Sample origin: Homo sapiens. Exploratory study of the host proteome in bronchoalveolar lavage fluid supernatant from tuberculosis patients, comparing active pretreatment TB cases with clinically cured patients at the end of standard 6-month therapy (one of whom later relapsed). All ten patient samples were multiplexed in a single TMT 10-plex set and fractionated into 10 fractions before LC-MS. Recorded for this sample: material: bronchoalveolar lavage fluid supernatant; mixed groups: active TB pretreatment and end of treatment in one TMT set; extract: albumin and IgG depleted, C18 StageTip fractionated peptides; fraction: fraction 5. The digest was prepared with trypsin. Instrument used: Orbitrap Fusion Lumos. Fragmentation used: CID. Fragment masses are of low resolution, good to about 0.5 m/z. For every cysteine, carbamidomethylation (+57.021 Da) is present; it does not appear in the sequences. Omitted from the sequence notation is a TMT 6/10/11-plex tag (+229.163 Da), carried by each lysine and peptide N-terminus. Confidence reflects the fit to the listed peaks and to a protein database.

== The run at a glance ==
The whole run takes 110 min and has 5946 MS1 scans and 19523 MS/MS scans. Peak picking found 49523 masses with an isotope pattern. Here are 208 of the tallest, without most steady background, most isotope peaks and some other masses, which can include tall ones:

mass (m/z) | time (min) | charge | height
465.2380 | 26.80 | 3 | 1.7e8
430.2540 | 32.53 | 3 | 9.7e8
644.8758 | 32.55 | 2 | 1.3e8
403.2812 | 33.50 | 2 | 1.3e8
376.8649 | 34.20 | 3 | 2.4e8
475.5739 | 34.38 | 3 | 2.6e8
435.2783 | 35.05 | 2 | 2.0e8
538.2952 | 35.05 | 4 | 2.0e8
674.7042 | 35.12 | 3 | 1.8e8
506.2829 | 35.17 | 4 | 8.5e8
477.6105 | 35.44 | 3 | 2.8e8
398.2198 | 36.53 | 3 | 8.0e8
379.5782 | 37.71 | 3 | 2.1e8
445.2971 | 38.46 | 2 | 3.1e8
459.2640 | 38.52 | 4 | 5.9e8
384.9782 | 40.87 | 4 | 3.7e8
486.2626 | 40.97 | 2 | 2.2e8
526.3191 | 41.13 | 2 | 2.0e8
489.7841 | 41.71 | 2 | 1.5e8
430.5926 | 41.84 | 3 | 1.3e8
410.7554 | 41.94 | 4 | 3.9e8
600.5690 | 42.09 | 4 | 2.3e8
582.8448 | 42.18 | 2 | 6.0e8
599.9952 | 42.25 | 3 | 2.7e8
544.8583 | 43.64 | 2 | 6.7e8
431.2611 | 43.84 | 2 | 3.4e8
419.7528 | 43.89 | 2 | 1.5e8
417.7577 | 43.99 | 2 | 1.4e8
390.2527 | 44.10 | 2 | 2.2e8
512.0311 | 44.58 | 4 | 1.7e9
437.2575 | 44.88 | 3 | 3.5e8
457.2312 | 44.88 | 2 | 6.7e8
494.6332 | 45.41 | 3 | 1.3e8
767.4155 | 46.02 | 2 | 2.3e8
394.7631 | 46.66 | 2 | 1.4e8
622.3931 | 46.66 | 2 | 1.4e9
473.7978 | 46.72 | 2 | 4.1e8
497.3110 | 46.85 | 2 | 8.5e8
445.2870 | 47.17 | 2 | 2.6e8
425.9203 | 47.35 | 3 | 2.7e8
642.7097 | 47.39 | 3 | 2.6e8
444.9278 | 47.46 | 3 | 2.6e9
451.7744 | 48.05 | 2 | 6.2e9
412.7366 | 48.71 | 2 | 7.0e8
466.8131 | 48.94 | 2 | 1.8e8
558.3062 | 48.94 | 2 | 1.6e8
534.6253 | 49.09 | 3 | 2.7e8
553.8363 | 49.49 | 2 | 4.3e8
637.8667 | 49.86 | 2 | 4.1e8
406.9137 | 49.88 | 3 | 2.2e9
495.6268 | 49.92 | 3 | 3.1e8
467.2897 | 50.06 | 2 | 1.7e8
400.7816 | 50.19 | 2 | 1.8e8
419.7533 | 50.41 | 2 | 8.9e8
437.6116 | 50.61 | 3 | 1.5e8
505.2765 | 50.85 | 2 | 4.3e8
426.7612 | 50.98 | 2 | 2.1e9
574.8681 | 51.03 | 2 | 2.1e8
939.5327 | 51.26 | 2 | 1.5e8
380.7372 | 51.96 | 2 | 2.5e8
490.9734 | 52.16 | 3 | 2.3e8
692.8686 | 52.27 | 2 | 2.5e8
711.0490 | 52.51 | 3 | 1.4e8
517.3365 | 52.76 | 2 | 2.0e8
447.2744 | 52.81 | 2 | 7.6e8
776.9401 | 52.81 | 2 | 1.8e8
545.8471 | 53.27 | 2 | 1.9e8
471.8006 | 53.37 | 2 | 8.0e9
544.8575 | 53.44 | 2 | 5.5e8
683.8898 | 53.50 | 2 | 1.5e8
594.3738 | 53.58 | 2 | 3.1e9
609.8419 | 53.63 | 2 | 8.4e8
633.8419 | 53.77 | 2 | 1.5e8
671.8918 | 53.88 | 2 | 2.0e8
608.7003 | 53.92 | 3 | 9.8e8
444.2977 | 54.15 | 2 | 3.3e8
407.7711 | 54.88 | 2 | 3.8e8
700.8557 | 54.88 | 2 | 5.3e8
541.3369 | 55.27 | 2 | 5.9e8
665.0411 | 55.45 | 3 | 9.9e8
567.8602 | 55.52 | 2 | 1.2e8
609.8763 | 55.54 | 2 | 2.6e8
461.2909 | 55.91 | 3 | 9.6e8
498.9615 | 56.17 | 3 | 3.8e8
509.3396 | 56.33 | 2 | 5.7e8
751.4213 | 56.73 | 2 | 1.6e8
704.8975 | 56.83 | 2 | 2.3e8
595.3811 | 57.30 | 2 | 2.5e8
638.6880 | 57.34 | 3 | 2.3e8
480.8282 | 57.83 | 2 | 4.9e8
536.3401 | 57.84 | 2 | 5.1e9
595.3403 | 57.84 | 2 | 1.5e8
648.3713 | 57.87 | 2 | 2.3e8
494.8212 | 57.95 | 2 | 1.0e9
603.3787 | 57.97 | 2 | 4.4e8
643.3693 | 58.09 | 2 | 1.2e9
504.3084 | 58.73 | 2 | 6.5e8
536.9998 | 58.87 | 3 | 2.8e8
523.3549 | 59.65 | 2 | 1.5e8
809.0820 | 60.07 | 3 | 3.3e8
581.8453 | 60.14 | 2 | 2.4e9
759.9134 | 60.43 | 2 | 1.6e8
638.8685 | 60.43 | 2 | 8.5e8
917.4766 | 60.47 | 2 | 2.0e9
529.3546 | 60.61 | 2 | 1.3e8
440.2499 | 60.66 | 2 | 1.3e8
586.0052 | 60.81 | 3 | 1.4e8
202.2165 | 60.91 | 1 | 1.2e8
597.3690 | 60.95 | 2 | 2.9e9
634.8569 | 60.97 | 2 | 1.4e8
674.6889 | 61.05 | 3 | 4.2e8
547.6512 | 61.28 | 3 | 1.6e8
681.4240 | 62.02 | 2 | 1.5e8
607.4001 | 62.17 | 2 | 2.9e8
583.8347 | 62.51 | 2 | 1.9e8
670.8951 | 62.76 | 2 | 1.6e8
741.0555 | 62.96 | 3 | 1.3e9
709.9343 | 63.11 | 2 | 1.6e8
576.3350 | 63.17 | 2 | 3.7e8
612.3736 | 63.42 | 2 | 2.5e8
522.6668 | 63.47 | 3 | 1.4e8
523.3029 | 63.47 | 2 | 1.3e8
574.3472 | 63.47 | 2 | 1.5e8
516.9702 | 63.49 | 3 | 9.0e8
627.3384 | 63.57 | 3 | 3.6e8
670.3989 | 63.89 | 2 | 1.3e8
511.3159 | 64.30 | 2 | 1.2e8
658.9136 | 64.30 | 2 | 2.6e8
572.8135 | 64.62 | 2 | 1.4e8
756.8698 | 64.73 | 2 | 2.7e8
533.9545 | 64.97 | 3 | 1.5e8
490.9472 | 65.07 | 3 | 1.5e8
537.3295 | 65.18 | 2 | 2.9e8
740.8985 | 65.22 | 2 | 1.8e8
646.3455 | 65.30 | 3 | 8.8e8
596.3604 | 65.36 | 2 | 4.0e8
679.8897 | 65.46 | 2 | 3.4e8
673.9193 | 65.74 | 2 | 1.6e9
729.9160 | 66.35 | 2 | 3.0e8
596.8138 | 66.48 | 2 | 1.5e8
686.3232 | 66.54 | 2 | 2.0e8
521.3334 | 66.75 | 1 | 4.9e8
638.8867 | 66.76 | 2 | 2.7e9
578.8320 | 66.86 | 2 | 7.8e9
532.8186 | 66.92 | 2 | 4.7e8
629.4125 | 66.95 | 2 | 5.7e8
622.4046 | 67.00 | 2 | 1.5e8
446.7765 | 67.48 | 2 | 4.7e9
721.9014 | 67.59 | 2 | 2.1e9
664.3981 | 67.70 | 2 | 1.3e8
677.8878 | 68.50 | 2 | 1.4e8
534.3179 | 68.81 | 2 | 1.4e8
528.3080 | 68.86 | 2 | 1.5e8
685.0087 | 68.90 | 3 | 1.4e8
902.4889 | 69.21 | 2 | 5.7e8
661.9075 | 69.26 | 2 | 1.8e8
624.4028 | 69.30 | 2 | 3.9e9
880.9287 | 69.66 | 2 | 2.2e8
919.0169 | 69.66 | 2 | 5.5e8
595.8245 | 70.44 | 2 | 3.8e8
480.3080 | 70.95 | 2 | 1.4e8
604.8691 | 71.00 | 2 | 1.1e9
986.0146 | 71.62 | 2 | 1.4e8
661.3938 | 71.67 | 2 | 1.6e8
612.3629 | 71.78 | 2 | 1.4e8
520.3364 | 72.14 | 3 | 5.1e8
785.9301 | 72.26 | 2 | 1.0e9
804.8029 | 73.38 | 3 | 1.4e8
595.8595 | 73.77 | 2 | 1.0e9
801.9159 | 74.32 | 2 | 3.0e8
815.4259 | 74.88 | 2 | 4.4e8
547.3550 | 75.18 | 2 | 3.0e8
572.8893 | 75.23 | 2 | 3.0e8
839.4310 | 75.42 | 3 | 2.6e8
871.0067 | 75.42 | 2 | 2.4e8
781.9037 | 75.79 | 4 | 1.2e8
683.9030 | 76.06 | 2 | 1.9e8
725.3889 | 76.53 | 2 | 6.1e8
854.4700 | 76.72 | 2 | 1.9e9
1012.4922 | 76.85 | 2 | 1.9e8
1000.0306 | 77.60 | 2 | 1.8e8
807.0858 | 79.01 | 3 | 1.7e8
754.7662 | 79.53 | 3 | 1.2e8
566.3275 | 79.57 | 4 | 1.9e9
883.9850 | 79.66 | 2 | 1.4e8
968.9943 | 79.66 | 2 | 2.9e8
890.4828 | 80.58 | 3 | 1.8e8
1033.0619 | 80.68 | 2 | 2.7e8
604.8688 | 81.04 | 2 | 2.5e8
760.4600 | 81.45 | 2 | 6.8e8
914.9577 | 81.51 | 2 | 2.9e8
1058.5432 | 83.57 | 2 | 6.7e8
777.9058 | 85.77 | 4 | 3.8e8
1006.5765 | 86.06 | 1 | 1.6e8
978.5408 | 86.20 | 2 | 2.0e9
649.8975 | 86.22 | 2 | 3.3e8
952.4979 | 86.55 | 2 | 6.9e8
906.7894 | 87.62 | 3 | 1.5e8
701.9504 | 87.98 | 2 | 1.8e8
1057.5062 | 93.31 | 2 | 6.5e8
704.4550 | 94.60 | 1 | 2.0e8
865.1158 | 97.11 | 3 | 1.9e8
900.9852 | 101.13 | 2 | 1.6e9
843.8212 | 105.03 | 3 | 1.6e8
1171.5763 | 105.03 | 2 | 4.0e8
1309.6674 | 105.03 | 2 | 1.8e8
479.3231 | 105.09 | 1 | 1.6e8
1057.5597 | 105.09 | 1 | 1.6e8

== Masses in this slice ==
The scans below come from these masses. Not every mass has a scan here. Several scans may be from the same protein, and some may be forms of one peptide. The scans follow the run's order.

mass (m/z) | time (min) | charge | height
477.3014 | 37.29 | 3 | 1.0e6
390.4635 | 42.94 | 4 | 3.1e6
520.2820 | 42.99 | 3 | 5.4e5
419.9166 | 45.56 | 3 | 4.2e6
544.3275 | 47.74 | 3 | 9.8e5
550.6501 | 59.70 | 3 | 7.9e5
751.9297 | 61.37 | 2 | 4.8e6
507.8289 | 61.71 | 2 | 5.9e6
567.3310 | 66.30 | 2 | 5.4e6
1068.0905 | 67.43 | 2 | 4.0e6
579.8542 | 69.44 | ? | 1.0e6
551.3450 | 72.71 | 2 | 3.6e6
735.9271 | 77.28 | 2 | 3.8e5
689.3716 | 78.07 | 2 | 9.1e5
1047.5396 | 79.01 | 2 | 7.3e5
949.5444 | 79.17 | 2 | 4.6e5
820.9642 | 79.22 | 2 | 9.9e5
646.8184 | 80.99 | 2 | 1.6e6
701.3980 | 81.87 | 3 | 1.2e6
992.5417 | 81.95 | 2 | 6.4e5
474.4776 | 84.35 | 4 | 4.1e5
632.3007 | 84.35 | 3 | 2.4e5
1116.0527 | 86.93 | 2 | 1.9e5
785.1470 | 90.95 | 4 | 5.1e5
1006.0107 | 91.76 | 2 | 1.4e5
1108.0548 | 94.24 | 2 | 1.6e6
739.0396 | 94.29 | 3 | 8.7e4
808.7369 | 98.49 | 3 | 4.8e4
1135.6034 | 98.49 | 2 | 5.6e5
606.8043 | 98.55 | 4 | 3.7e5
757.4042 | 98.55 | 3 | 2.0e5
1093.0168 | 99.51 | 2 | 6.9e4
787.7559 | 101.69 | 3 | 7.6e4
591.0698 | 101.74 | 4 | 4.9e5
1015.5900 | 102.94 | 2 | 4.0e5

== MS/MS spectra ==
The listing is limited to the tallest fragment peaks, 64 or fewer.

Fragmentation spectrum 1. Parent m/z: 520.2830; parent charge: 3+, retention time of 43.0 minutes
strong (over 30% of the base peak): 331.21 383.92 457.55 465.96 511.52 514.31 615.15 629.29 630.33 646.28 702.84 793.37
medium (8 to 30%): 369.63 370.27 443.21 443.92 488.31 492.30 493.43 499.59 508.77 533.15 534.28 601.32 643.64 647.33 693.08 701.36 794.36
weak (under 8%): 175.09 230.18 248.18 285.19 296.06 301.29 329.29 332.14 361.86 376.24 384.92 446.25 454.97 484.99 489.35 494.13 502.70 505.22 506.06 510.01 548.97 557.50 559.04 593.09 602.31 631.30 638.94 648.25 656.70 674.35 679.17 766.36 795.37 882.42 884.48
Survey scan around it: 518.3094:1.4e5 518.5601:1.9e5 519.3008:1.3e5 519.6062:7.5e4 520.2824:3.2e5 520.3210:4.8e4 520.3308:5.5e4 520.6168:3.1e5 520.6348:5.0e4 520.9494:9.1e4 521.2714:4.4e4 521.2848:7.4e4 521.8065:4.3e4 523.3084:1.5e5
Fragment annotation: y1 +R (175.09), y3 +GV (331.21), y4 +D (446.25), y5 +S (533.15), y6 +I (646.28), y7 +F (793.37), y8++ +H (465.96), b1 +V (329.29), b2 +Y (492.30), b3 +H (629.29), b4 +H (766.36), b4++ (383.92), b5++ +F (457.55), b8++ +ISD (615.15), b9++ +G (643.64), b10++ +V (693.08), a3 (601.32), b3 13C (630.33), y6 13C (647.33), y7 13C (794.36)
Candidate: VYHHFISDGVR, 99%

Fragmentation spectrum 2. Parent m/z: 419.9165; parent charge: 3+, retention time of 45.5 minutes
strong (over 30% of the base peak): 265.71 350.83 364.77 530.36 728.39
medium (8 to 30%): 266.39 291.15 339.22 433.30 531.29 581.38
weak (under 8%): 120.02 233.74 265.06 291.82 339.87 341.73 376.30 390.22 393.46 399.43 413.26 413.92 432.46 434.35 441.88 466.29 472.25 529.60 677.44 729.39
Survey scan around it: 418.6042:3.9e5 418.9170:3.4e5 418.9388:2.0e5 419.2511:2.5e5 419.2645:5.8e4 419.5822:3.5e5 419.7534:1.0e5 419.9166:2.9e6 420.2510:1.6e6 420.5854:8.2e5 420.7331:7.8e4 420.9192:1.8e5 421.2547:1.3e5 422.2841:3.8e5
Fragment annotation: y1 +K (376.30), y2 +G (433.30), y3 +P (530.36), y3++ (265.71), y4 +F (677.44), y4++ (339.22), b2 +VH (466.29), b3 +D (581.38), b3++ (291.15), b4 +F (728.39), b4++ (364.77), b5++ +P (413.26), y2 13C (434.35), y3 13C (531.29), b4 13C (729.39)
Candidate: VHDFPGK, 99%

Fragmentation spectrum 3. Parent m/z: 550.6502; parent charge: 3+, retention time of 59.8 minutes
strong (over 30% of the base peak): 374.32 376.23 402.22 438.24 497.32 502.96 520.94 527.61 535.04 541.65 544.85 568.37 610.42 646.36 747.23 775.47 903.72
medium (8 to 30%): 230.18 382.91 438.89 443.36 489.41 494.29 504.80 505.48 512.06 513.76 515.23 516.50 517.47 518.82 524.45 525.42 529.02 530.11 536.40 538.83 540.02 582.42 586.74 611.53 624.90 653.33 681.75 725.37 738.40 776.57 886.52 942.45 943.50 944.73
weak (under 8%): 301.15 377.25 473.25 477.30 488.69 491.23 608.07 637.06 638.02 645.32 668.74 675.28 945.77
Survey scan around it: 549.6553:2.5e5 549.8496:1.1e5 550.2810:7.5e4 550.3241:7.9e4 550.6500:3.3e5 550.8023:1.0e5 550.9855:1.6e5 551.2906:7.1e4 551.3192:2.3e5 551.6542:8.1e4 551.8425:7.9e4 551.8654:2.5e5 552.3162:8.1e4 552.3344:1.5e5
Fragment annotation: y4 (402.22), y5 +I (515.23), y6 +M (646.36), y7 +E (775.47), y9++ +HQ (520.94), y12++ +PVI (675.28), b1 +A (301.15), b3 +PV (497.32), b4 +I (610.42), b5++ +H (374.32), b6++ +Q (438.24), b7++ +E (502.96), b8++ +M (568.37), b9++ +I (624.90), b10++ +G (653.33), b11++ +G (681.75), b12++ +L (738.40), y8-H2O++ (443.36), a4 (582.42), parent-H2O+++ (544.85), b4 13C (611.53), y7 13C (776.57)
Candidate: APVIHQEMIGGLR, 99%

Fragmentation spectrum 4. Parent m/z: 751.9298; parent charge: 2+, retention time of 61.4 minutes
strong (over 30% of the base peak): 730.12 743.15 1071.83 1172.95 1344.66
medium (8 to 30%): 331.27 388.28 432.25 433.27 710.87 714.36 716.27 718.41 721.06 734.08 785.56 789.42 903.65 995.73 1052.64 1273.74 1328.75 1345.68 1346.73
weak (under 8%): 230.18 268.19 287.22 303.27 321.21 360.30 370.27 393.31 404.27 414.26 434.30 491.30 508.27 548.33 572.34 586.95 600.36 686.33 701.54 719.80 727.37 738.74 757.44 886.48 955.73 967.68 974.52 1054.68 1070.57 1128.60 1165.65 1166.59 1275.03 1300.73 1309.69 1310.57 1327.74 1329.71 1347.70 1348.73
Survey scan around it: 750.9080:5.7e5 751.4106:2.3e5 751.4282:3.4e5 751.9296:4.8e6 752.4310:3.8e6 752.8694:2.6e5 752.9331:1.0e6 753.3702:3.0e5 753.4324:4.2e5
Fragment annotation: y4 (508.27), y6 +PI (718.41), y7 +A (789.42), y8 +N (903.65), y9 +A (974.52), y10 +P (1071.83), y11 +T (1172.95), y11++ (586.95), b1 +T (331.27), b2 +T (432.25), b4 +PA (600.36), b5 +N (714.36), b6 +A (785.56), b8 +PI (995.73), b9 +G (1052.64), b10 +L (1165.65), b11 +Y (1328.75), y2-NH3 (321.21), y4-NH3 (491.30), y6-NH3 (701.54), y8-NH3 (886.48), y10-NH3 (1054.68), b2-H2O (414.26), a1 (303.27), a2 (404.27), a4 (572.34), a5 (686.33), a6 (757.44), a8 (967.68), parent-H2O++ (743.15), b10 13C (1166.59), b11 13C (1329.71)
Candidate: TTPANAPIGLYR, 99%

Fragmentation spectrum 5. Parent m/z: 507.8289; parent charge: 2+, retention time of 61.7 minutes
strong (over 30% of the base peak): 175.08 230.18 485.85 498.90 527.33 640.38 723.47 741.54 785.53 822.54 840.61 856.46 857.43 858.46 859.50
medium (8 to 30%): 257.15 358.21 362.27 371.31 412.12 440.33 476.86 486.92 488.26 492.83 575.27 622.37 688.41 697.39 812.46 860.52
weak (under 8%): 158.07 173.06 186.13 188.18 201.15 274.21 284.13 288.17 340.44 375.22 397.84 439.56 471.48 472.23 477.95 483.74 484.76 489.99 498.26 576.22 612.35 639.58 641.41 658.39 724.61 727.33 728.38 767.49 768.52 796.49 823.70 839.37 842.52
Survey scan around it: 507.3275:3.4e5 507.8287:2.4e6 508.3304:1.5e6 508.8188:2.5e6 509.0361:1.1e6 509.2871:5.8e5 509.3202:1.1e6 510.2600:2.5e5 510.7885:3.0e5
Fragment annotation: y1 +R (175.08), y2 +V (274.21), y3 +T (375.22), y4 +I (488.26), y5 +S (575.27), y5++ (288.17), y6 +L (688.41), b2 +PL (440.33), b3 +S (527.33), b4 +I (640.38), b5 +T (741.54), b6 +V (840.61), y1-NH3 (158.07), y2-NH3 (257.15), y3-NH3 (358.21), b4-H2O (622.37), b5-H2O (723.47), b6-H2O (822.54), parent-H2O++ (498.90), y5 13C (576.22), b4 13C (641.41), b5-H2O 13C (724.61), b6-H2O 13C (823.70)
Candidate: PLSITVR, 99%

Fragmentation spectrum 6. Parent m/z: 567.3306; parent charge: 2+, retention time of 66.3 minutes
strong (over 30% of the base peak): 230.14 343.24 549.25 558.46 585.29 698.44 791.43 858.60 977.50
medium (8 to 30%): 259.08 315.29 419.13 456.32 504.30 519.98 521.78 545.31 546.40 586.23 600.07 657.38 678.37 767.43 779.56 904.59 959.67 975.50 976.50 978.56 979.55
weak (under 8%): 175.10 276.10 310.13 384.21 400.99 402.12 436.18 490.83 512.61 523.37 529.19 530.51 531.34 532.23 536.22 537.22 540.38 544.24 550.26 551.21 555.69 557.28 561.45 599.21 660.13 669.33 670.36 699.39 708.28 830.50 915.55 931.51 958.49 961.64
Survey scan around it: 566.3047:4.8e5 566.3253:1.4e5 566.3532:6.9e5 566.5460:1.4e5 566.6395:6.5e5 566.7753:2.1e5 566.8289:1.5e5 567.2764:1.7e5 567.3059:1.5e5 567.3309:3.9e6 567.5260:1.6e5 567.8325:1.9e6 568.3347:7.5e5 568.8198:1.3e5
Fragment annotation: y1 +R (175.10), y2 +T (276.10), y3 +C (436.18), y4 +I (549.25), y5 +E (678.37), y6 +L (791.43), b1 +I (343.24), b2 +L (456.32), b3 +E (585.29), b4 +I (698.44), b5 +C (858.60), b6 +T (959.67), y2-NH3 (259.08), y3-NH3 (419.13), y4-H2O (531.34), y4-NH3 (532.23), a1 (315.29), a3 (557.28), a5 (830.50), a6 (931.51), parent-H2O++ (558.46), y4 13C (550.26), b3 13C (586.23), b4 13C (699.39)
Candidate: ILEICTR, 99%

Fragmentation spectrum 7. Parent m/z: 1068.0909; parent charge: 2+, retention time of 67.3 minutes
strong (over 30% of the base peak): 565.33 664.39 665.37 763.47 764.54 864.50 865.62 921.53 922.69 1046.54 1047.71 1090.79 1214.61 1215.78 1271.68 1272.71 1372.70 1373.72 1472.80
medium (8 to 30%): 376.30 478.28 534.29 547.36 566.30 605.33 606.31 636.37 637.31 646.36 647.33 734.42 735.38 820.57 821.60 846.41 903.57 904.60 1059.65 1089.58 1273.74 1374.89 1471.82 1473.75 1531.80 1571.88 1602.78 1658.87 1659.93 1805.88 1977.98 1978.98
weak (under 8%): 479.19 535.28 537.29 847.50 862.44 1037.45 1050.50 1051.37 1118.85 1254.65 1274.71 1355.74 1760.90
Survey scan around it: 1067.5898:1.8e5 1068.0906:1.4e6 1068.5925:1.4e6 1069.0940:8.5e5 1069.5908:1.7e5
Fragment annotation: y1 +K (376.30), y3 +GT (534.29), y4 +A (605.33), y5 +E (734.42), y6 +Q (862.44), y8 +PS (1046.54), y10 +PA (1214.61), y11 +G (1271.68), y12 +T (1372.70), y13 +V (1471.82), b2 +TF (478.28), b3 +S (565.33), b4 +V (664.39), b5 +V (763.47), b6 +T (864.50), b7 +G (921.53), b9 +PA (1089.58), b11 +PS (1273.74), b15 (1658.87), y11-NH3 (1254.65), y12-NH3 (1355.74), y15-H2O++ (820.57), b3-H2O (547.36), b4-H2O (646.36), b6-H2O (846.41), b7-H2O (903.57), a3 (537.29), a5 (735.38), a4 or y11++ (636.37), b2 13C (479.19), y3 13C (535.28), b3 13C (566.30), b4-H2O 13C (647.33), b11 13C (1274.71), b15 13C (1659.93)
Candidate: TFSVVTGPAPSQEAGTK, 99%

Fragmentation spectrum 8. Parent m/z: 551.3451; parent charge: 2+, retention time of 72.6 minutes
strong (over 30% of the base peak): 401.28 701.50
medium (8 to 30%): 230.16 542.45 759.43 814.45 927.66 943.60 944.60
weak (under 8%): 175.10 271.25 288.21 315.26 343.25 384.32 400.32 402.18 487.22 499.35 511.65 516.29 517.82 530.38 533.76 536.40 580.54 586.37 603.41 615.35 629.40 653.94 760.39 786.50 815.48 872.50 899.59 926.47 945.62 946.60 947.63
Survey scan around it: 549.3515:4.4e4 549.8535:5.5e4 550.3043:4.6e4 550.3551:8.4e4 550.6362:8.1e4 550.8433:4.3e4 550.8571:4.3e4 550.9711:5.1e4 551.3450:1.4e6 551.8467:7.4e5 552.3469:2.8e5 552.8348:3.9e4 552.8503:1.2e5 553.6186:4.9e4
Fragment annotation: y1 +R (175.10), y2 +L (288.21), y3 +I (401.28), y7 (759.43), b1 +I (343.25), b2 +G (400.32), b3 +S (487.22), b4 +V (586.37), b5 +D (701.50), b6 +I (814.45), b7 +L (927.66), y2-NH3 (271.25), a1 (315.26), parent-H2O++ (542.45), y3 13C (402.18), y7 13C (760.39), b6 13C (815.48)
Candidate: IGSVDILR, 99%

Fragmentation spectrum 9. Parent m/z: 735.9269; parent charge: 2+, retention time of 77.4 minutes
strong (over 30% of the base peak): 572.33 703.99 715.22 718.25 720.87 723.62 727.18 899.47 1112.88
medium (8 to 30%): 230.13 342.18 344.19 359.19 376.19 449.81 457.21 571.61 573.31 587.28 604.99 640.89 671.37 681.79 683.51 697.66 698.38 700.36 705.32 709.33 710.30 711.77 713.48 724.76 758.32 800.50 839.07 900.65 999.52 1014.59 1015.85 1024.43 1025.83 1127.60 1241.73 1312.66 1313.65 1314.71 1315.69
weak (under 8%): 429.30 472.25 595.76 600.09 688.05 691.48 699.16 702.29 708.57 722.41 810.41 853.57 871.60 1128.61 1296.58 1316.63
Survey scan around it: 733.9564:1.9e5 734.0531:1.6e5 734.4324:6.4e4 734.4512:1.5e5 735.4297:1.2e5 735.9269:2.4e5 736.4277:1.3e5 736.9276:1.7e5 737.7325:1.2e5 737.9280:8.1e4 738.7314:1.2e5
Fragment annotation: y3 +PSR (359.19), y4 +L (472.25), y6 +LQ (713.48), y7 +S (800.50), y8 +V (899.47), y9 +D (1014.59), y10 +L (1127.60), b1 +N (344.19), b2 +L (457.21), b3 +D (572.33), b4 +V (671.37), b5 +S (758.32), b6 +L (871.60), b7 +Q (999.52), y3-NH3 (342.18), b6-H2O (853.57), a2 (429.30), parent-H2O++ (727.18), b3 13C (573.31), y8 13C (900.65), y10 13C (1128.61)
Candidate: NLDVSLQLPSR, 80%; else NLDVSIQLPSR, 20%

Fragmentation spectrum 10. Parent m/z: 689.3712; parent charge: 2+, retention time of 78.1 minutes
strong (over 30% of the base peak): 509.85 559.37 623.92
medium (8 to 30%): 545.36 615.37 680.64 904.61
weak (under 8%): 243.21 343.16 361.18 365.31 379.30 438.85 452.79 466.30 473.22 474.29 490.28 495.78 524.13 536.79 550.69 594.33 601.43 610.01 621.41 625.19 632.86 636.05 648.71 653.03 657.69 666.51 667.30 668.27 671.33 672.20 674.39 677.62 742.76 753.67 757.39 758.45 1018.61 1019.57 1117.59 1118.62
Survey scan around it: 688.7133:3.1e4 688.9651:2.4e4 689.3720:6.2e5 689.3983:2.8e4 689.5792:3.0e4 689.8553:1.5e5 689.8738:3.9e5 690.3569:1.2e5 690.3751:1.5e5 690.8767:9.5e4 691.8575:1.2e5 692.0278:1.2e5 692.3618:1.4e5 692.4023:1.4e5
Fragment annotation: b2 +VH (466.30), b3 +Q (594.33), b4 +Y (757.39), b4++ (379.30), b5 +F (904.61), b5++ (452.79), b6 +N (1018.61), b6++ (509.85), b7 +V (1117.59), b7++ (559.37), b8++ +E (623.92), y2-H2O (243.21), parent-H2O++ (680.64), b4 13C (758.45), b6 13C (1019.57), b7 13C (1118.62)
Candidate: VHQYFNVEL, 99%

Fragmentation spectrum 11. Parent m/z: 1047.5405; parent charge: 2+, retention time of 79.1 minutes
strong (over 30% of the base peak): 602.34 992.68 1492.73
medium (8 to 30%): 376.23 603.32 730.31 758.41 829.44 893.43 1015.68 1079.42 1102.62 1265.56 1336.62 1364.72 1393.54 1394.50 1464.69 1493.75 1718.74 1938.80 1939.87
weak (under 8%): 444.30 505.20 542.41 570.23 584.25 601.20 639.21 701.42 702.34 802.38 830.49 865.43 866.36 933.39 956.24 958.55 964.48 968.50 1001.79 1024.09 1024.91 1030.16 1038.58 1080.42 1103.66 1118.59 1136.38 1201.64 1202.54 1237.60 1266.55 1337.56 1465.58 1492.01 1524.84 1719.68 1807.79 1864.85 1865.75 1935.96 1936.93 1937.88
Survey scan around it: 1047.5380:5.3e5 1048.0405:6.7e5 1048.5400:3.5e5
Fragment annotation: y1 +K (376.23), y2 +E (505.20), y3 +P (602.34), y4 +V (701.42), y5 +G (758.41), y6 +A (829.44), y7 +E (958.55), y8 +G (1015.68), y9 +S (1102.62), y10 +V (1201.64), y11 +Y (1364.72), y12 +C (1524.84), y14 +PW (1807.79), b3 +GPW (570.23), b4 +C (730.31), b5 +Y (893.43), b6 +V (992.68), b7 +S (1079.42), b8 +G (1136.38), b9 +E (1265.56), b10 +A (1336.62), b11 +G (1393.54), b12 +V (1492.73), b14 +PE (1718.74), y3-H2O (584.25), b8-H2O (1118.59), a3 (542.41), a4 (702.34), a5 (865.43), a6 (964.48), a9 (1237.60), a12 (1464.69), parent-H2O++ (1038.58), y3 13C (603.32), y6 13C (830.49), b7 13C (1080.42), y9 13C (1103.66), y10 13C (1202.54), b9 13C (1266.55), b10 13C (1337.56), b11 13C (1394.50), b12 13C (1493.75), b14 13C (1719.68)
Candidate: GPWCYVSGEAGVPEK, 99%

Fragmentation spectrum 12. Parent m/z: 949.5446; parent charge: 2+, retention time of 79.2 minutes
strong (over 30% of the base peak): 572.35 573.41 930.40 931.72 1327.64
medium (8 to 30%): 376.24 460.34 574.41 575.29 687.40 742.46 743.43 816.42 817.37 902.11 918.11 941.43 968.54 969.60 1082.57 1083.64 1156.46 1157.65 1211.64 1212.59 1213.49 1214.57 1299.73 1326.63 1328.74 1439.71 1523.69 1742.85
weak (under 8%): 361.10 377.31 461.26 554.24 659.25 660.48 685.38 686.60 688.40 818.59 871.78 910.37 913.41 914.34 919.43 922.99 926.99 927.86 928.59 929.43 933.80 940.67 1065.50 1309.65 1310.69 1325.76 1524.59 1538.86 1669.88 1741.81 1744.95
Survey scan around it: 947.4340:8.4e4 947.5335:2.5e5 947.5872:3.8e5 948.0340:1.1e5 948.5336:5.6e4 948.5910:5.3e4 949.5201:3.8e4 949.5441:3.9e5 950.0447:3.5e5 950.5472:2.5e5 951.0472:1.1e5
Fragment annotation: y1 +K (376.24), y3 +PV (572.35), y4 +I (685.38), y5 +G (742.46), y7 +PE (968.54), y8 +N (1082.57), y9 +E (1211.64), b1 +M (361.10), b2 +V (460.34), b4 +NI (687.40), b5 +E (816.42), b6 +N (930.40), b8 +PE (1156.46), b10 +GI (1326.63), y8-NH3 (1065.50), b6-NH3 (913.41), b10-NH3 (1309.65), a4 (659.25), parent-H2O++ (940.67), y1 13C (377.31), b2 13C (461.26), y5 13C (743.43)
Candidate: MVNIENPEGIPVK, 99%

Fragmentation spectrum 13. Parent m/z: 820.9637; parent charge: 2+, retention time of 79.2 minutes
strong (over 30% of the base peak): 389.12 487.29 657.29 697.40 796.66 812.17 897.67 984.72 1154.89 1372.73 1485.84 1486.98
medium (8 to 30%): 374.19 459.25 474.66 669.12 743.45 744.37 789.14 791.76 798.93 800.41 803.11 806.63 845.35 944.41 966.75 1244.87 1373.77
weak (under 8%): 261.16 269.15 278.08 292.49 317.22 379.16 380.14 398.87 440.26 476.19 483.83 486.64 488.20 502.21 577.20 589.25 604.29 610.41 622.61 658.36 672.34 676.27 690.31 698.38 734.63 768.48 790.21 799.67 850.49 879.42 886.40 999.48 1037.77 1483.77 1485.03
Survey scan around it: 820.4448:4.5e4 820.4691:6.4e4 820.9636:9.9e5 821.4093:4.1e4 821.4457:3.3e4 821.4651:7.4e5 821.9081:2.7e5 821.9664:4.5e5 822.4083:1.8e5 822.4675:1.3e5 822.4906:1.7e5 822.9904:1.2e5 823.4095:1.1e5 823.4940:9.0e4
Fragment annotation: y2 +IH (269.15), y5 +PYQ (657.29), y6 +S (744.37), y7 +T (845.35), y8 +V (944.41), b1 +S (317.22), b2 +G (374.19), b3 +I (487.29), b5 +PI (697.40), b6 +V (796.66), b7 +T (897.67), b8 +S (984.72), b10 +PY (1244.87), b11 +Q (1372.73), b12 +I (1485.84), y3-H2O (379.16), a3 (459.25), a6 (768.48), parent-H2O++ (812.17), b3 13C (488.20), y5 13C (658.36), b5 13C (698.38), b11 13C (1373.77), b12 13C (1486.98)
Candidate: SGIPIVTSPYQIH, 99%

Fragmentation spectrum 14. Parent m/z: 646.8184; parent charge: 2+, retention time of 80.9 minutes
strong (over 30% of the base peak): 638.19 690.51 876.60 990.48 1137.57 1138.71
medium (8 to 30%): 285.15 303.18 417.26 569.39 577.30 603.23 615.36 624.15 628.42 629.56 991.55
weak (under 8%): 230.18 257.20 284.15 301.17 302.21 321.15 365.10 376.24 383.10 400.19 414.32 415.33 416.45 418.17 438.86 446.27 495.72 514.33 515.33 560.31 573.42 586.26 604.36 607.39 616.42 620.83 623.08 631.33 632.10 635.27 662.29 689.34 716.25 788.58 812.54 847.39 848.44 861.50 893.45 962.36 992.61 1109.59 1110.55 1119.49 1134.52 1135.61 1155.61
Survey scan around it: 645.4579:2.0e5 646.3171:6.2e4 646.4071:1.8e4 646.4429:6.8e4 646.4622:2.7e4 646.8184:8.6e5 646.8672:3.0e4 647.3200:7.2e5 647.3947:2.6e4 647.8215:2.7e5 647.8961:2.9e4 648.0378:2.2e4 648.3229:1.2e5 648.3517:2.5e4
Fragment annotation: y2 +FH (303.18), y3 +N (417.26), y4 +W (603.23), y6 +MI (847.39), b2 +SE (446.27), b3 +M (577.30), b4 +I (690.51), b5 +W (876.60), b6 +N (990.48), b7 +F (1137.57), y2-H2O (285.15), y3-NH3 (400.19), y4-NH3 (586.26), b7-H2O (1119.49), a5 (848.44), a7 (1109.59), parent-H2O++ (638.19), y3 13C (418.17), y4 13C (604.36), b6 13C (991.55), b7 13C (1138.71)
Candidate: SEMIWNFH, 99%

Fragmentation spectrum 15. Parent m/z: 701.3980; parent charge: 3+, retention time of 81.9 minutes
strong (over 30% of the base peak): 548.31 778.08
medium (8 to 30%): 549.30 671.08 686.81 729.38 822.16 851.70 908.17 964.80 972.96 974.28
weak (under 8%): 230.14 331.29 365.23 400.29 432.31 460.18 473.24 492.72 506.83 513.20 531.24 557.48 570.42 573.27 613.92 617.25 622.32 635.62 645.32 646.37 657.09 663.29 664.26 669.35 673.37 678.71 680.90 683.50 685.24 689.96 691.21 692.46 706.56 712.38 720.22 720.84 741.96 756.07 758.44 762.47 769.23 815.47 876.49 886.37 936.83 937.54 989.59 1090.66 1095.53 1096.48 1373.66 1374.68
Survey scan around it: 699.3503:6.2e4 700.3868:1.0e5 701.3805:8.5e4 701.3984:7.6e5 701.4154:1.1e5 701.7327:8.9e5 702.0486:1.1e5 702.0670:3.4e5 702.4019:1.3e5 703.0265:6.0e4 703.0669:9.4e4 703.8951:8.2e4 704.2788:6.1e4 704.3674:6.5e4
Fragment annotation: y4 (548.31), y5 +N[Deamidated] (663.29), y7 +NV (876.49), y12 (1373.66), y14++ +LR (822.16), b2 +TE (460.18), b4 +LR (729.38), b4++ (365.23), b7++ +PGE (506.83), b9++ +TL (613.92), b10++ +N (671.08), b11++ +V (720.22), b12++ +N[Deamidated] (778.08), b13++ +F (851.70), b14++ +L (908.17), b15++ +L (964.80), b4-NH3 (712.38), b8-H2O (1095.53), y4 13C (549.30), y5 13C (664.26), b8-H2O 13C (1096.48), y12 13C (1374.68)
Candidate: TELRPGETLNVN[Deamidated]FLLR, 99%

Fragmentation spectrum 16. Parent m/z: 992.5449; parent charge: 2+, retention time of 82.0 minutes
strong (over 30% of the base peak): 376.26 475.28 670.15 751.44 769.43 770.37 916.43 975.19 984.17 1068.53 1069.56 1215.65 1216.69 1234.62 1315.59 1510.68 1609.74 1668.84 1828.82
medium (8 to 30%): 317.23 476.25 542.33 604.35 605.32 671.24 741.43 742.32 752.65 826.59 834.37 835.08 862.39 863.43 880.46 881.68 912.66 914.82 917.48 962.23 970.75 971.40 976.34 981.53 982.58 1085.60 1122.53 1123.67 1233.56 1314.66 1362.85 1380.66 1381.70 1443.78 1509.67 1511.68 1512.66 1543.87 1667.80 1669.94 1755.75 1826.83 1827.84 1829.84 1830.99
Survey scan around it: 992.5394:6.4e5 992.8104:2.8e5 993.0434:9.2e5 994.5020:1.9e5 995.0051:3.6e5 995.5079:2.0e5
Fragment annotation: y1 +K (376.26), y2 +V (475.28), y3 +E (604.35), y4 +F (751.44), y5 +E (880.46), y6 +T (981.53), y7 +S (1068.53), y8 +F (1215.65), y9 +V (1314.66), y12 +PQQ (1667.80), y12++ (834.37), b1 +S (317.23), b3 +PQ (542.33), b4 +Q (670.15), b5 +V (769.43), b6 +F (916.43), b9 +STE (1233.56), b10 +F (1380.66), b11 +E (1509.67), y5-H2O (862.39), a5 (741.43), y2 13C (476.25), b4 13C (671.24)
Candidate: SPQQVFSTEFEVK, 99%

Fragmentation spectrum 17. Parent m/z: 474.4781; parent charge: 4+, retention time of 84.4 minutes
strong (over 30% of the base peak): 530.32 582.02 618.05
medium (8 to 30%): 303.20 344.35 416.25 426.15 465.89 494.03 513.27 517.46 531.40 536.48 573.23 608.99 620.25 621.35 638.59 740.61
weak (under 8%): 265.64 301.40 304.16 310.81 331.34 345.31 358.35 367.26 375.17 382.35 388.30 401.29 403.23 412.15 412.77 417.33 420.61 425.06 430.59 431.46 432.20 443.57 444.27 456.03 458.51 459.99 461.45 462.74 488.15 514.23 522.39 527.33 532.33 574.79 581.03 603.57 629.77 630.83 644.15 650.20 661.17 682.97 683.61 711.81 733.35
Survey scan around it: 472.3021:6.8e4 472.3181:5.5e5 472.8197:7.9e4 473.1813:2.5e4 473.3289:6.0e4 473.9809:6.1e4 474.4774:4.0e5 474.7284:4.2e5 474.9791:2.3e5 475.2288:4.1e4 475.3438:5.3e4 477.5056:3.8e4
Fragment annotation: y2 +QR (303.20), y3 +L (416.25), y4 +N (530.32), y6++ +YM (412.77), y9++ +E[Cation:Al]AN (582.02), y10++ +L (638.59), b2 +AG (358.35), b4 +DF (620.25), b5 +L (733.35), b8++ +E[Cation:Al]AN (536.48), b9++ +Y (618.05), b11++ +MN (740.61), y4-NH3 (513.27), b9-H2O++ (608.99), y3 13C (417.33), y4-NH3 13C (514.23), y4 13C (531.40), b4 13C (621.35)
Candidate: AGDFLEANYMNLQR, carrying an aluminium ion in place of three protons (+23.958 Da) at an undetermined site, 90%

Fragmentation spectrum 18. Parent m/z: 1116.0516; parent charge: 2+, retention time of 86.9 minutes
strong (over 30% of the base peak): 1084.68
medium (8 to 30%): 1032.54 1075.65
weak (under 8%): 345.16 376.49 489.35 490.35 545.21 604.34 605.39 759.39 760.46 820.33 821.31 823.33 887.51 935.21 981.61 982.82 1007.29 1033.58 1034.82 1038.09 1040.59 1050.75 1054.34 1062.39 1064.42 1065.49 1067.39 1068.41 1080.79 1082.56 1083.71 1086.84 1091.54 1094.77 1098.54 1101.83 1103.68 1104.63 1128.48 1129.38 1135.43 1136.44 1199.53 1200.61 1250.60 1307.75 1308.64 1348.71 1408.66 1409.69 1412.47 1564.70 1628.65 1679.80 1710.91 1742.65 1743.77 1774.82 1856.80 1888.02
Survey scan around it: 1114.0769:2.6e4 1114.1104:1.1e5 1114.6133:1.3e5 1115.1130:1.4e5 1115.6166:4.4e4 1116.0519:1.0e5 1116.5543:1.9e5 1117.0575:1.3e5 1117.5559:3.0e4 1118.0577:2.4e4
Fragment annotation: y2 +LK (489.35), y3 +D (604.34), y5 +TD (820.33), y7 +PD (1032.54), y8 +A (1103.68), b8 (1128.48), b9 +A (1199.53), y2 13C (490.35), y3 13C (605.39), y5 13C (821.31), y8 13C (1104.63)
Candidate: DISMM[Oxidation]TGFAPDTDDLK, 45%; else DISM[Oxidation]MTGFAPDTDDLK, 45%

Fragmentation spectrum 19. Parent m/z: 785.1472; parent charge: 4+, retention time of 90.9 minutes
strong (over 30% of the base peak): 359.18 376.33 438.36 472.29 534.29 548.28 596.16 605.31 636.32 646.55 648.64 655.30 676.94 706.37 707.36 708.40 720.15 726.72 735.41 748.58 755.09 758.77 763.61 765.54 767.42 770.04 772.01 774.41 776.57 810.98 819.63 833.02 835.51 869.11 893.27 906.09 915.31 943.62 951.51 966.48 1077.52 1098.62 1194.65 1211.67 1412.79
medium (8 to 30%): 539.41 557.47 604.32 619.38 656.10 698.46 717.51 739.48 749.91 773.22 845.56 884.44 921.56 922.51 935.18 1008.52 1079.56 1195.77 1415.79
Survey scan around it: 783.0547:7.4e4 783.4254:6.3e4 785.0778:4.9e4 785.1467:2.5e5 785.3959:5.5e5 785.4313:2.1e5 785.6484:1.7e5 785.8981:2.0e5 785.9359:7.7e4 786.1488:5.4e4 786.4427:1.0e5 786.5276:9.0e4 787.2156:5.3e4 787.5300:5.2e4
Relative to scan 7, this peptide measures about 1002.39 Da heavier. The peaks in common include scan 7's y1, y3 and y4.
Fragment annotation: y1 +K (376.33), y3 +GT (534.29), y4 +A (605.31), y13++ (748.58), y16++ +FSV (915.31), b3 +NYE (636.32), b4 +A (707.36), b6 +SV (893.27), b7 +D (1008.52), y13-H2O++ (739.48), b3-NH3 (619.38)
Candidate: NYEASVDSLTFSVVTGPAPSQEAGTK plus an aluminium ion in place of three protons (+23.958 Da), site not determined, 90%

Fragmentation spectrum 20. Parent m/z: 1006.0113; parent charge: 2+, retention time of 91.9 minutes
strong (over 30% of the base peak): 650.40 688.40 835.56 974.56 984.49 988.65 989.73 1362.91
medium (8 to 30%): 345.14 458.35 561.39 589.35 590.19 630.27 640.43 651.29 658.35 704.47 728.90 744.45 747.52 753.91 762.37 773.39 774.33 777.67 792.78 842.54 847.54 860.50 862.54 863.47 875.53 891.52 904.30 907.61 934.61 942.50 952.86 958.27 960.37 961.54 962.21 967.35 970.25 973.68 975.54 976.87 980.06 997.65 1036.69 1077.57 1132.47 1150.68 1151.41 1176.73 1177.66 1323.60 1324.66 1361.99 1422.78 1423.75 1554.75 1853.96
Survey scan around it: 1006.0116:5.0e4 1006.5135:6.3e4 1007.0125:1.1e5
Fragment annotation: y6 (650.40), y8 +PD (862.54), y10 +TN (1077.57), y11 +V (1176.73), y12 +F (1323.60), y13 +V (1422.78), y14++ +M (777.67), b1 +D (345.14), b2 +L (458.35), b3 +M (589.35), b4 +V (688.40), b5 +F (835.56), b6 +V (934.61), y7-H2O (747.52), a3 (561.39), y6 13C (651.29), y8 13C (863.47)
Candidate: DLMVFVTNPDGSPAYR, 99%

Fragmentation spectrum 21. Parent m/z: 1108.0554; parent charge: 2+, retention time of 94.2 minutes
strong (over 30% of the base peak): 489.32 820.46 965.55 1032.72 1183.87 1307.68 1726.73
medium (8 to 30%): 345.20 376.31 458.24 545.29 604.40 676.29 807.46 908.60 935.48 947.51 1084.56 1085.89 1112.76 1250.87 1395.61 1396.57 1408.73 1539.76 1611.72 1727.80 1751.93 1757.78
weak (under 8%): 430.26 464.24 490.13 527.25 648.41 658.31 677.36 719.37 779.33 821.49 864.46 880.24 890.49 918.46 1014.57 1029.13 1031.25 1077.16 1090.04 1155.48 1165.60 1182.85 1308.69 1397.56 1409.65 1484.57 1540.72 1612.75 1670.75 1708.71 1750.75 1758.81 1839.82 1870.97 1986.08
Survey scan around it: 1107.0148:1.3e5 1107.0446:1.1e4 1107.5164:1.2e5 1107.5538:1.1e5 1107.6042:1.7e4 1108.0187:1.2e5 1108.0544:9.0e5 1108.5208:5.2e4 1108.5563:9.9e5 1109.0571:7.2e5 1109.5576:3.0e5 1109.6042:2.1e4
Fragment annotation: y1 +K (376.31), y2 +L (489.32), y3 +D (604.40), y4 +D (719.37), y5 +T (820.46), y6 +D (935.48), y7 +P (1032.72), y10 +GFA (1307.68), y11 +T (1408.73), y12 +M (1539.76), y13 +M (1670.75), y14 +S (1757.78), y15 +I (1870.97), b1 +D (345.20), b2 +I (458.24), b3 +S (545.29), b4 +M (676.29), b5 +M (807.46), b6 +T (908.60), b7 +G (965.55), b11 (1395.61), b13 +TD (1611.72), b14 +D (1726.73), b15 +L (1839.82), y6-NH3 (918.46), y7-H2O (1014.57), b3-H2O (527.25), b4-H2O (658.31), b6-H2O (890.49), b7-H2O (947.51), b9-H2O (1165.60), b14-H2O (1708.71), a2 (430.26), a4 (648.41), a5 (779.33), a8 (1084.56), y2 13C (490.13), b4 13C (677.36), y5 13C (821.49), y10 13C (1308.69), b11 13C (1396.57), y11 13C (1409.65), y12 13C (1540.72), b13 13C (1612.75), b14 13C (1727.80), y14 13C (1758.81)
Candidate: DISMMTGFAPDTDDLK, 99%

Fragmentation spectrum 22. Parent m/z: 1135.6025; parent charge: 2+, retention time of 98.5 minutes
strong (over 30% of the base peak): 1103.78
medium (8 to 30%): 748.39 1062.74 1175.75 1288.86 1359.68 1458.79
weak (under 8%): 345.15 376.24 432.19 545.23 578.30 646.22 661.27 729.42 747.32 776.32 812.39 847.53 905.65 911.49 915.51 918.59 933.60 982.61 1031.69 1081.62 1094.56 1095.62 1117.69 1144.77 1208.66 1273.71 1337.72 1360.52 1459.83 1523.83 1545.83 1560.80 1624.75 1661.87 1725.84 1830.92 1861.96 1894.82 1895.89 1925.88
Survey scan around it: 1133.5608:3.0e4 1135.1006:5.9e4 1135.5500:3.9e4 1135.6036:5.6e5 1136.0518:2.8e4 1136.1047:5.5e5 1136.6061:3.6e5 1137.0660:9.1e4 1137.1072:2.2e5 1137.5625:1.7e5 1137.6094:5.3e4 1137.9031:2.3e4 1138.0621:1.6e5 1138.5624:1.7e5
Fragment annotation: y1 +K (376.24), y3 +SD (578.30), y5 +SM[Oxidation] (812.39), y6 +V (911.49), y7 +A (982.61), y8 +L (1095.62), y9 +I (1208.66), y10 +E (1337.72), y11 +W (1523.83), y12 +T (1624.75), y13 +T (1725.84), b1 +D (345.15), b2 +S (432.19), b3 +I (545.23), b4 +T (646.22), b5 +T (747.32), b6 +W (933.60), b7 +E (1062.74), b8 +I (1175.75), b9 +L (1288.86), b10 +A (1359.68), b11 +V (1458.79), b12 +S (1545.83), b15 +M[Oxidation]SD (1894.82), b5-H2O (729.42), b6-H2O (915.51), b10 13C (1360.52), b11 13C (1459.83), b15 13C (1895.89)
Candidate: DSITTWEILAVSM[Oxidation]SDK, 99%

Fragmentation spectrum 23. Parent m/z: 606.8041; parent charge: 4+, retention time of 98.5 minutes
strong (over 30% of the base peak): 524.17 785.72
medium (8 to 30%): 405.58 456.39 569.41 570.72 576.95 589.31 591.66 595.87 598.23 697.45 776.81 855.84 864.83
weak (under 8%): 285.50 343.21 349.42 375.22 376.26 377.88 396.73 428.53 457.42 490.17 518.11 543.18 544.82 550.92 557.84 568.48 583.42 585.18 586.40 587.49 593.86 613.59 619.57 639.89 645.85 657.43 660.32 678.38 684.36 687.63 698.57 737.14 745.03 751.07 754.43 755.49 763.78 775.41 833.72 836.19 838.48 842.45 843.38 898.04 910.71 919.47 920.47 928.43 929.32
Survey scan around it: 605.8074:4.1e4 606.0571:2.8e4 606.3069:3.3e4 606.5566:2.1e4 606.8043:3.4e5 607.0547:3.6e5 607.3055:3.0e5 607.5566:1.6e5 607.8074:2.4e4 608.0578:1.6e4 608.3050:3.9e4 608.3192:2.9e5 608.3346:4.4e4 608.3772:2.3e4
Fragment annotation: y3 +AER (375.22), y4 +D (490.17), y5 +V (589.31), y6 +A (660.32), y7 +D (775.41), y14++ (785.72), y16++ +GT (864.83), y17++ +Q (928.43), b1 +I (343.21), b2 +L (456.39), b3 +L (569.41), b4 +Q (697.45), b5 +G (754.43), y14-NH3++ or y14-H2O++ (776.81), y16-NH3++ or y16-H2O++ (855.84), b2 13C (457.42), b4 13C (698.57), b5 13C (755.49)
Candidate: ILLQGTPVAQMTEDAVDAER with a calcium ion in place of two protons (+37.947 Da) (unlocalised), 90%

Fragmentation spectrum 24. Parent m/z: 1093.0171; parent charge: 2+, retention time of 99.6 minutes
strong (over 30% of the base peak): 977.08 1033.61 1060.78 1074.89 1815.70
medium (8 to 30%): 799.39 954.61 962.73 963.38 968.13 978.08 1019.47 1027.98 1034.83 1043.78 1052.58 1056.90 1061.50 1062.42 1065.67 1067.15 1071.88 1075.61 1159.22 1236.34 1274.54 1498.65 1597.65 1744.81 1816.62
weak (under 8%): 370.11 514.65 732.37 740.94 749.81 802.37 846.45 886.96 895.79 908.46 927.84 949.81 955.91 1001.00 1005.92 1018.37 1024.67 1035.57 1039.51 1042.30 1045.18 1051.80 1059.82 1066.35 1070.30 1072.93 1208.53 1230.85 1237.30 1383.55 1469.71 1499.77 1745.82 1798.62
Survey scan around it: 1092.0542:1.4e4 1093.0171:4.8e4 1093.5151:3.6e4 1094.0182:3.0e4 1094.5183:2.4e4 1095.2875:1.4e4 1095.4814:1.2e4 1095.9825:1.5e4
Fragment annotation: y3 +HIT (370.11), y7 (802.37), b5 (732.37), b6 +N (846.45), b10 (1236.34), b11 +F (1383.55), b12 +D (1498.65), b13 +V (1597.65), b14 +F (1744.81), b15 +A (1815.70), b17++ +HI (1033.61), b15-NH3 (1798.62), b16++ or b7 (977.08), b10 13C (1237.30), b12 13C (1499.77), b14 13C (1745.82), b15 13C (1816.62)
Candidate: VGQSMNMGSDFDVFAHIT, 99%

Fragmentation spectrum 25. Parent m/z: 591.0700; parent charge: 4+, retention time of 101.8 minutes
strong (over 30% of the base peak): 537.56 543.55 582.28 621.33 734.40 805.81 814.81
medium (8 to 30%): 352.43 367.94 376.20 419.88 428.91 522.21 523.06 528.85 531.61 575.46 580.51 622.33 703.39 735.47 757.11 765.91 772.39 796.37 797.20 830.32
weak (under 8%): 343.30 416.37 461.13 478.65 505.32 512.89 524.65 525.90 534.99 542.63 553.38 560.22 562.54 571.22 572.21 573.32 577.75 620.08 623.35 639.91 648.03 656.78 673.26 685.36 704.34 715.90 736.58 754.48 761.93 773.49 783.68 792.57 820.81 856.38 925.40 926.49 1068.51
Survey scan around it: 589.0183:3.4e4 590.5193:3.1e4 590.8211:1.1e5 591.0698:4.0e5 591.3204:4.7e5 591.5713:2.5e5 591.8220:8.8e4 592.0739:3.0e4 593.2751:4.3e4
Fragment annotation: y1 +K (376.20), y2 +E (505.32), y4 +PT (703.39), y4++ (352.43), y5 +E[Cation:Al] (856.38), y5++ (428.91), y7 +IV (1068.51), y11++ (765.91), y12++ +P (814.81), b2 +EY (522.21), b3 +V (621.33), b4 +L (734.40), b4++ (367.94), b12++ (830.32), y4-H2O (685.36), y8-H2O++ (575.46), b3 13C (622.33), y4 13C (704.34), b4 13C (735.47)
Candidate: EYVLPSFEVIVEPTEK, carrying an aluminium ion in place of three protons (+23.958 Da) at an undetermined site, 90%

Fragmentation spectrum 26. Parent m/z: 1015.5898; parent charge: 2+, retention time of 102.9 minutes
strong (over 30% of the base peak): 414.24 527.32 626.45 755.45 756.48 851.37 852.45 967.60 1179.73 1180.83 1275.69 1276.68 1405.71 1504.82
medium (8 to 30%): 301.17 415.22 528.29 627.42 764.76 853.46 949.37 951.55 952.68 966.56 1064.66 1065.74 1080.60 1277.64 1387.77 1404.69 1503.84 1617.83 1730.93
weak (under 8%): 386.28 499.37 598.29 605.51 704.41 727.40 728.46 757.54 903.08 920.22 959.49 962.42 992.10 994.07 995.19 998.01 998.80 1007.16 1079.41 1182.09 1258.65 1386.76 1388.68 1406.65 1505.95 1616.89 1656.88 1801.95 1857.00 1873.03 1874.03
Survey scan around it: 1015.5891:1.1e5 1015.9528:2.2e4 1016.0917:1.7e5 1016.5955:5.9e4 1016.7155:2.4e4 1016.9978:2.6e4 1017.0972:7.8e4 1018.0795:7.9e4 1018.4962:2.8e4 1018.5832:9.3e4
Fragment annotation: y7 (851.37), y8 +N[Deamidated] (966.56), y9 +I (1079.41), y11 +PV (1275.69), y12 +E (1404.69), y13 +V (1503.84), y14 +L (1616.89), b1 +A (301.17), b2 +L (414.24), b3 +L (527.32), b4 +V (626.45), b5 +E (755.45), b7 +PV (951.55), b8 +I (1064.66), b9 +N[Deamidated] (1179.73), y8-NH3 (949.37), y11-NH3 (1258.65), y12-H2O (1386.76), y12-NH3 (1387.77), a2 (386.28), a3 (499.37), a4 (598.29), a5 (727.40), b2 13C (415.22), b3 13C (528.29), b4 13C (627.42), b5 13C (756.48), y12-NH3 13C (1388.68)
Candidate: ALLVEPVIN[Deamidated]SYLLAER, 99%

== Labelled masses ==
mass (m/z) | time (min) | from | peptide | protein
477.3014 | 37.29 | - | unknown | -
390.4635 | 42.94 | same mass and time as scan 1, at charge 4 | VYHHFISDGVR | C3
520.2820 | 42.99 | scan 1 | VYHHFISDGVR | C3
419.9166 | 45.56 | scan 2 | VHDFPGK | C3
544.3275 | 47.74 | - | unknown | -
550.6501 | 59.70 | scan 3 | APVIHQEMIGGLR | C3
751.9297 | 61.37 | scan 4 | TTPANAPIGLYR | TGM2
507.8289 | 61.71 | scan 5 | PLSITVR | C3
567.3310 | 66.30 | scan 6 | ILEICTR | C3
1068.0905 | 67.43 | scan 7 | TFSVVTGPAPSQEAGTK | TGM2
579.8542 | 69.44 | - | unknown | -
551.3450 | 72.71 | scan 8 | IGSVDILR | TGM2
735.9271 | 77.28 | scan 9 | NLDVSLQLPSR (I or L uncertain) | C3
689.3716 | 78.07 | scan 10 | VHQYFNVEL | C3
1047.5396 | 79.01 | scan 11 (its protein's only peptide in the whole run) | GPWCYVSGEAGVPEK | PIK3IP1 (rests on one peptide)
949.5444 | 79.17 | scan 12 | MVNIENPEGIPVK | C3
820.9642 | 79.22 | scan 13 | SGIPIVTSPYQIH | C3
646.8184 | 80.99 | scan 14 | SEMIWNFH | TGM2
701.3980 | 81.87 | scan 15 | TELRPGETLNVN[Deamidated]FLLR | C3
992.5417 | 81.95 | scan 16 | SPQQVFSTEFEVK | C3
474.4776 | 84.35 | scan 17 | AGDFLEANYMNLQR with an aluminium ion in place of three protons (+23.958 Da); the site is not settled | C3
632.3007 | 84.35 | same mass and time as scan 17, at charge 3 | AGDFLEANYMNLQR and an aluminium ion in place of three protons (+23.958 Da), position not fixed by the fragments | C3
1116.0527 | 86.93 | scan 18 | DISMM[Oxidation]TGFAPDTDDLK (site uncertain) | C3
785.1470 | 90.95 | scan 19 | NYEASVDSLTFSVVTGPAPSQEAGTK with an aluminium ion in place of three protons (+23.958 Da); the site is not settled | TGM2
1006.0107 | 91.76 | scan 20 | DLMVFVTNPDGSPAYR | C3
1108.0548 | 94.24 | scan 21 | DISMMTGFAPDTDDLK | C3
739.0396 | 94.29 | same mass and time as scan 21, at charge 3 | DISMMTGFAPDTDDLK | C3
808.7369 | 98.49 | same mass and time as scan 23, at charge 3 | ILLQGTPVAQMTEDAVDAER, carrying a calcium ion in place of two protons (+37.947 Da) at an undetermined site | C3
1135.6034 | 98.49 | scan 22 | DSITTWEILAVSM[Oxidation]SDK | C3
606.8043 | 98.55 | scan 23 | ILLQGTPVAQMTEDAVDAER plus a calcium ion in place of two protons (+37.947 Da), site not determined | C3
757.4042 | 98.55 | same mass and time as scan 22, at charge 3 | DSITTWEILAVSM[Oxidation]SDK | C3
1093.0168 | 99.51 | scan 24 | VGQSMNMGSDFDVFAHIT | TGM2
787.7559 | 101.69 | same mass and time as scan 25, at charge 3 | EYVLPSFEVIVEPTEK with an aluminium ion in place of three protons (+23.958 Da) (unlocalised) | C3
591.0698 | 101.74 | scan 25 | EYVLPSFEVIVEPTEK, carrying an aluminium ion in place of three protons (+23.958 Da) at an undetermined site | C3
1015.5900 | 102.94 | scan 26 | ALLVEPVIN[Deamidated]SYLLAER | TGM2

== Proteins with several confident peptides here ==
- Scans 1, 2, 3, 5, 6, 9, 10, 12, 13, 15, 16, 17, 18, 20, 21, 22, 23 and 25: 17 peptides of Complement C3 (C3, P01024). These scans cover residues 59-65, 164-176, 213-241, 344-356, 371-386, 419-425, 463-478, 797-812, 916-926, 980-999, 1122-1134, 1172-1185, 1293-1303, 1385-1391, 1404-1419 and 1463-1471 of its 1663 residues.
- Scans 4, 7, 8, 14, 19, 24 and 26: 7 peptides of Protein-glutamine gamma-glutamyltransferase 2 (TGM2, P21980). These scans cover residues 49-74, 105-116, 255-262, 328-335, 479-496 and 565-580 of its 687 residues.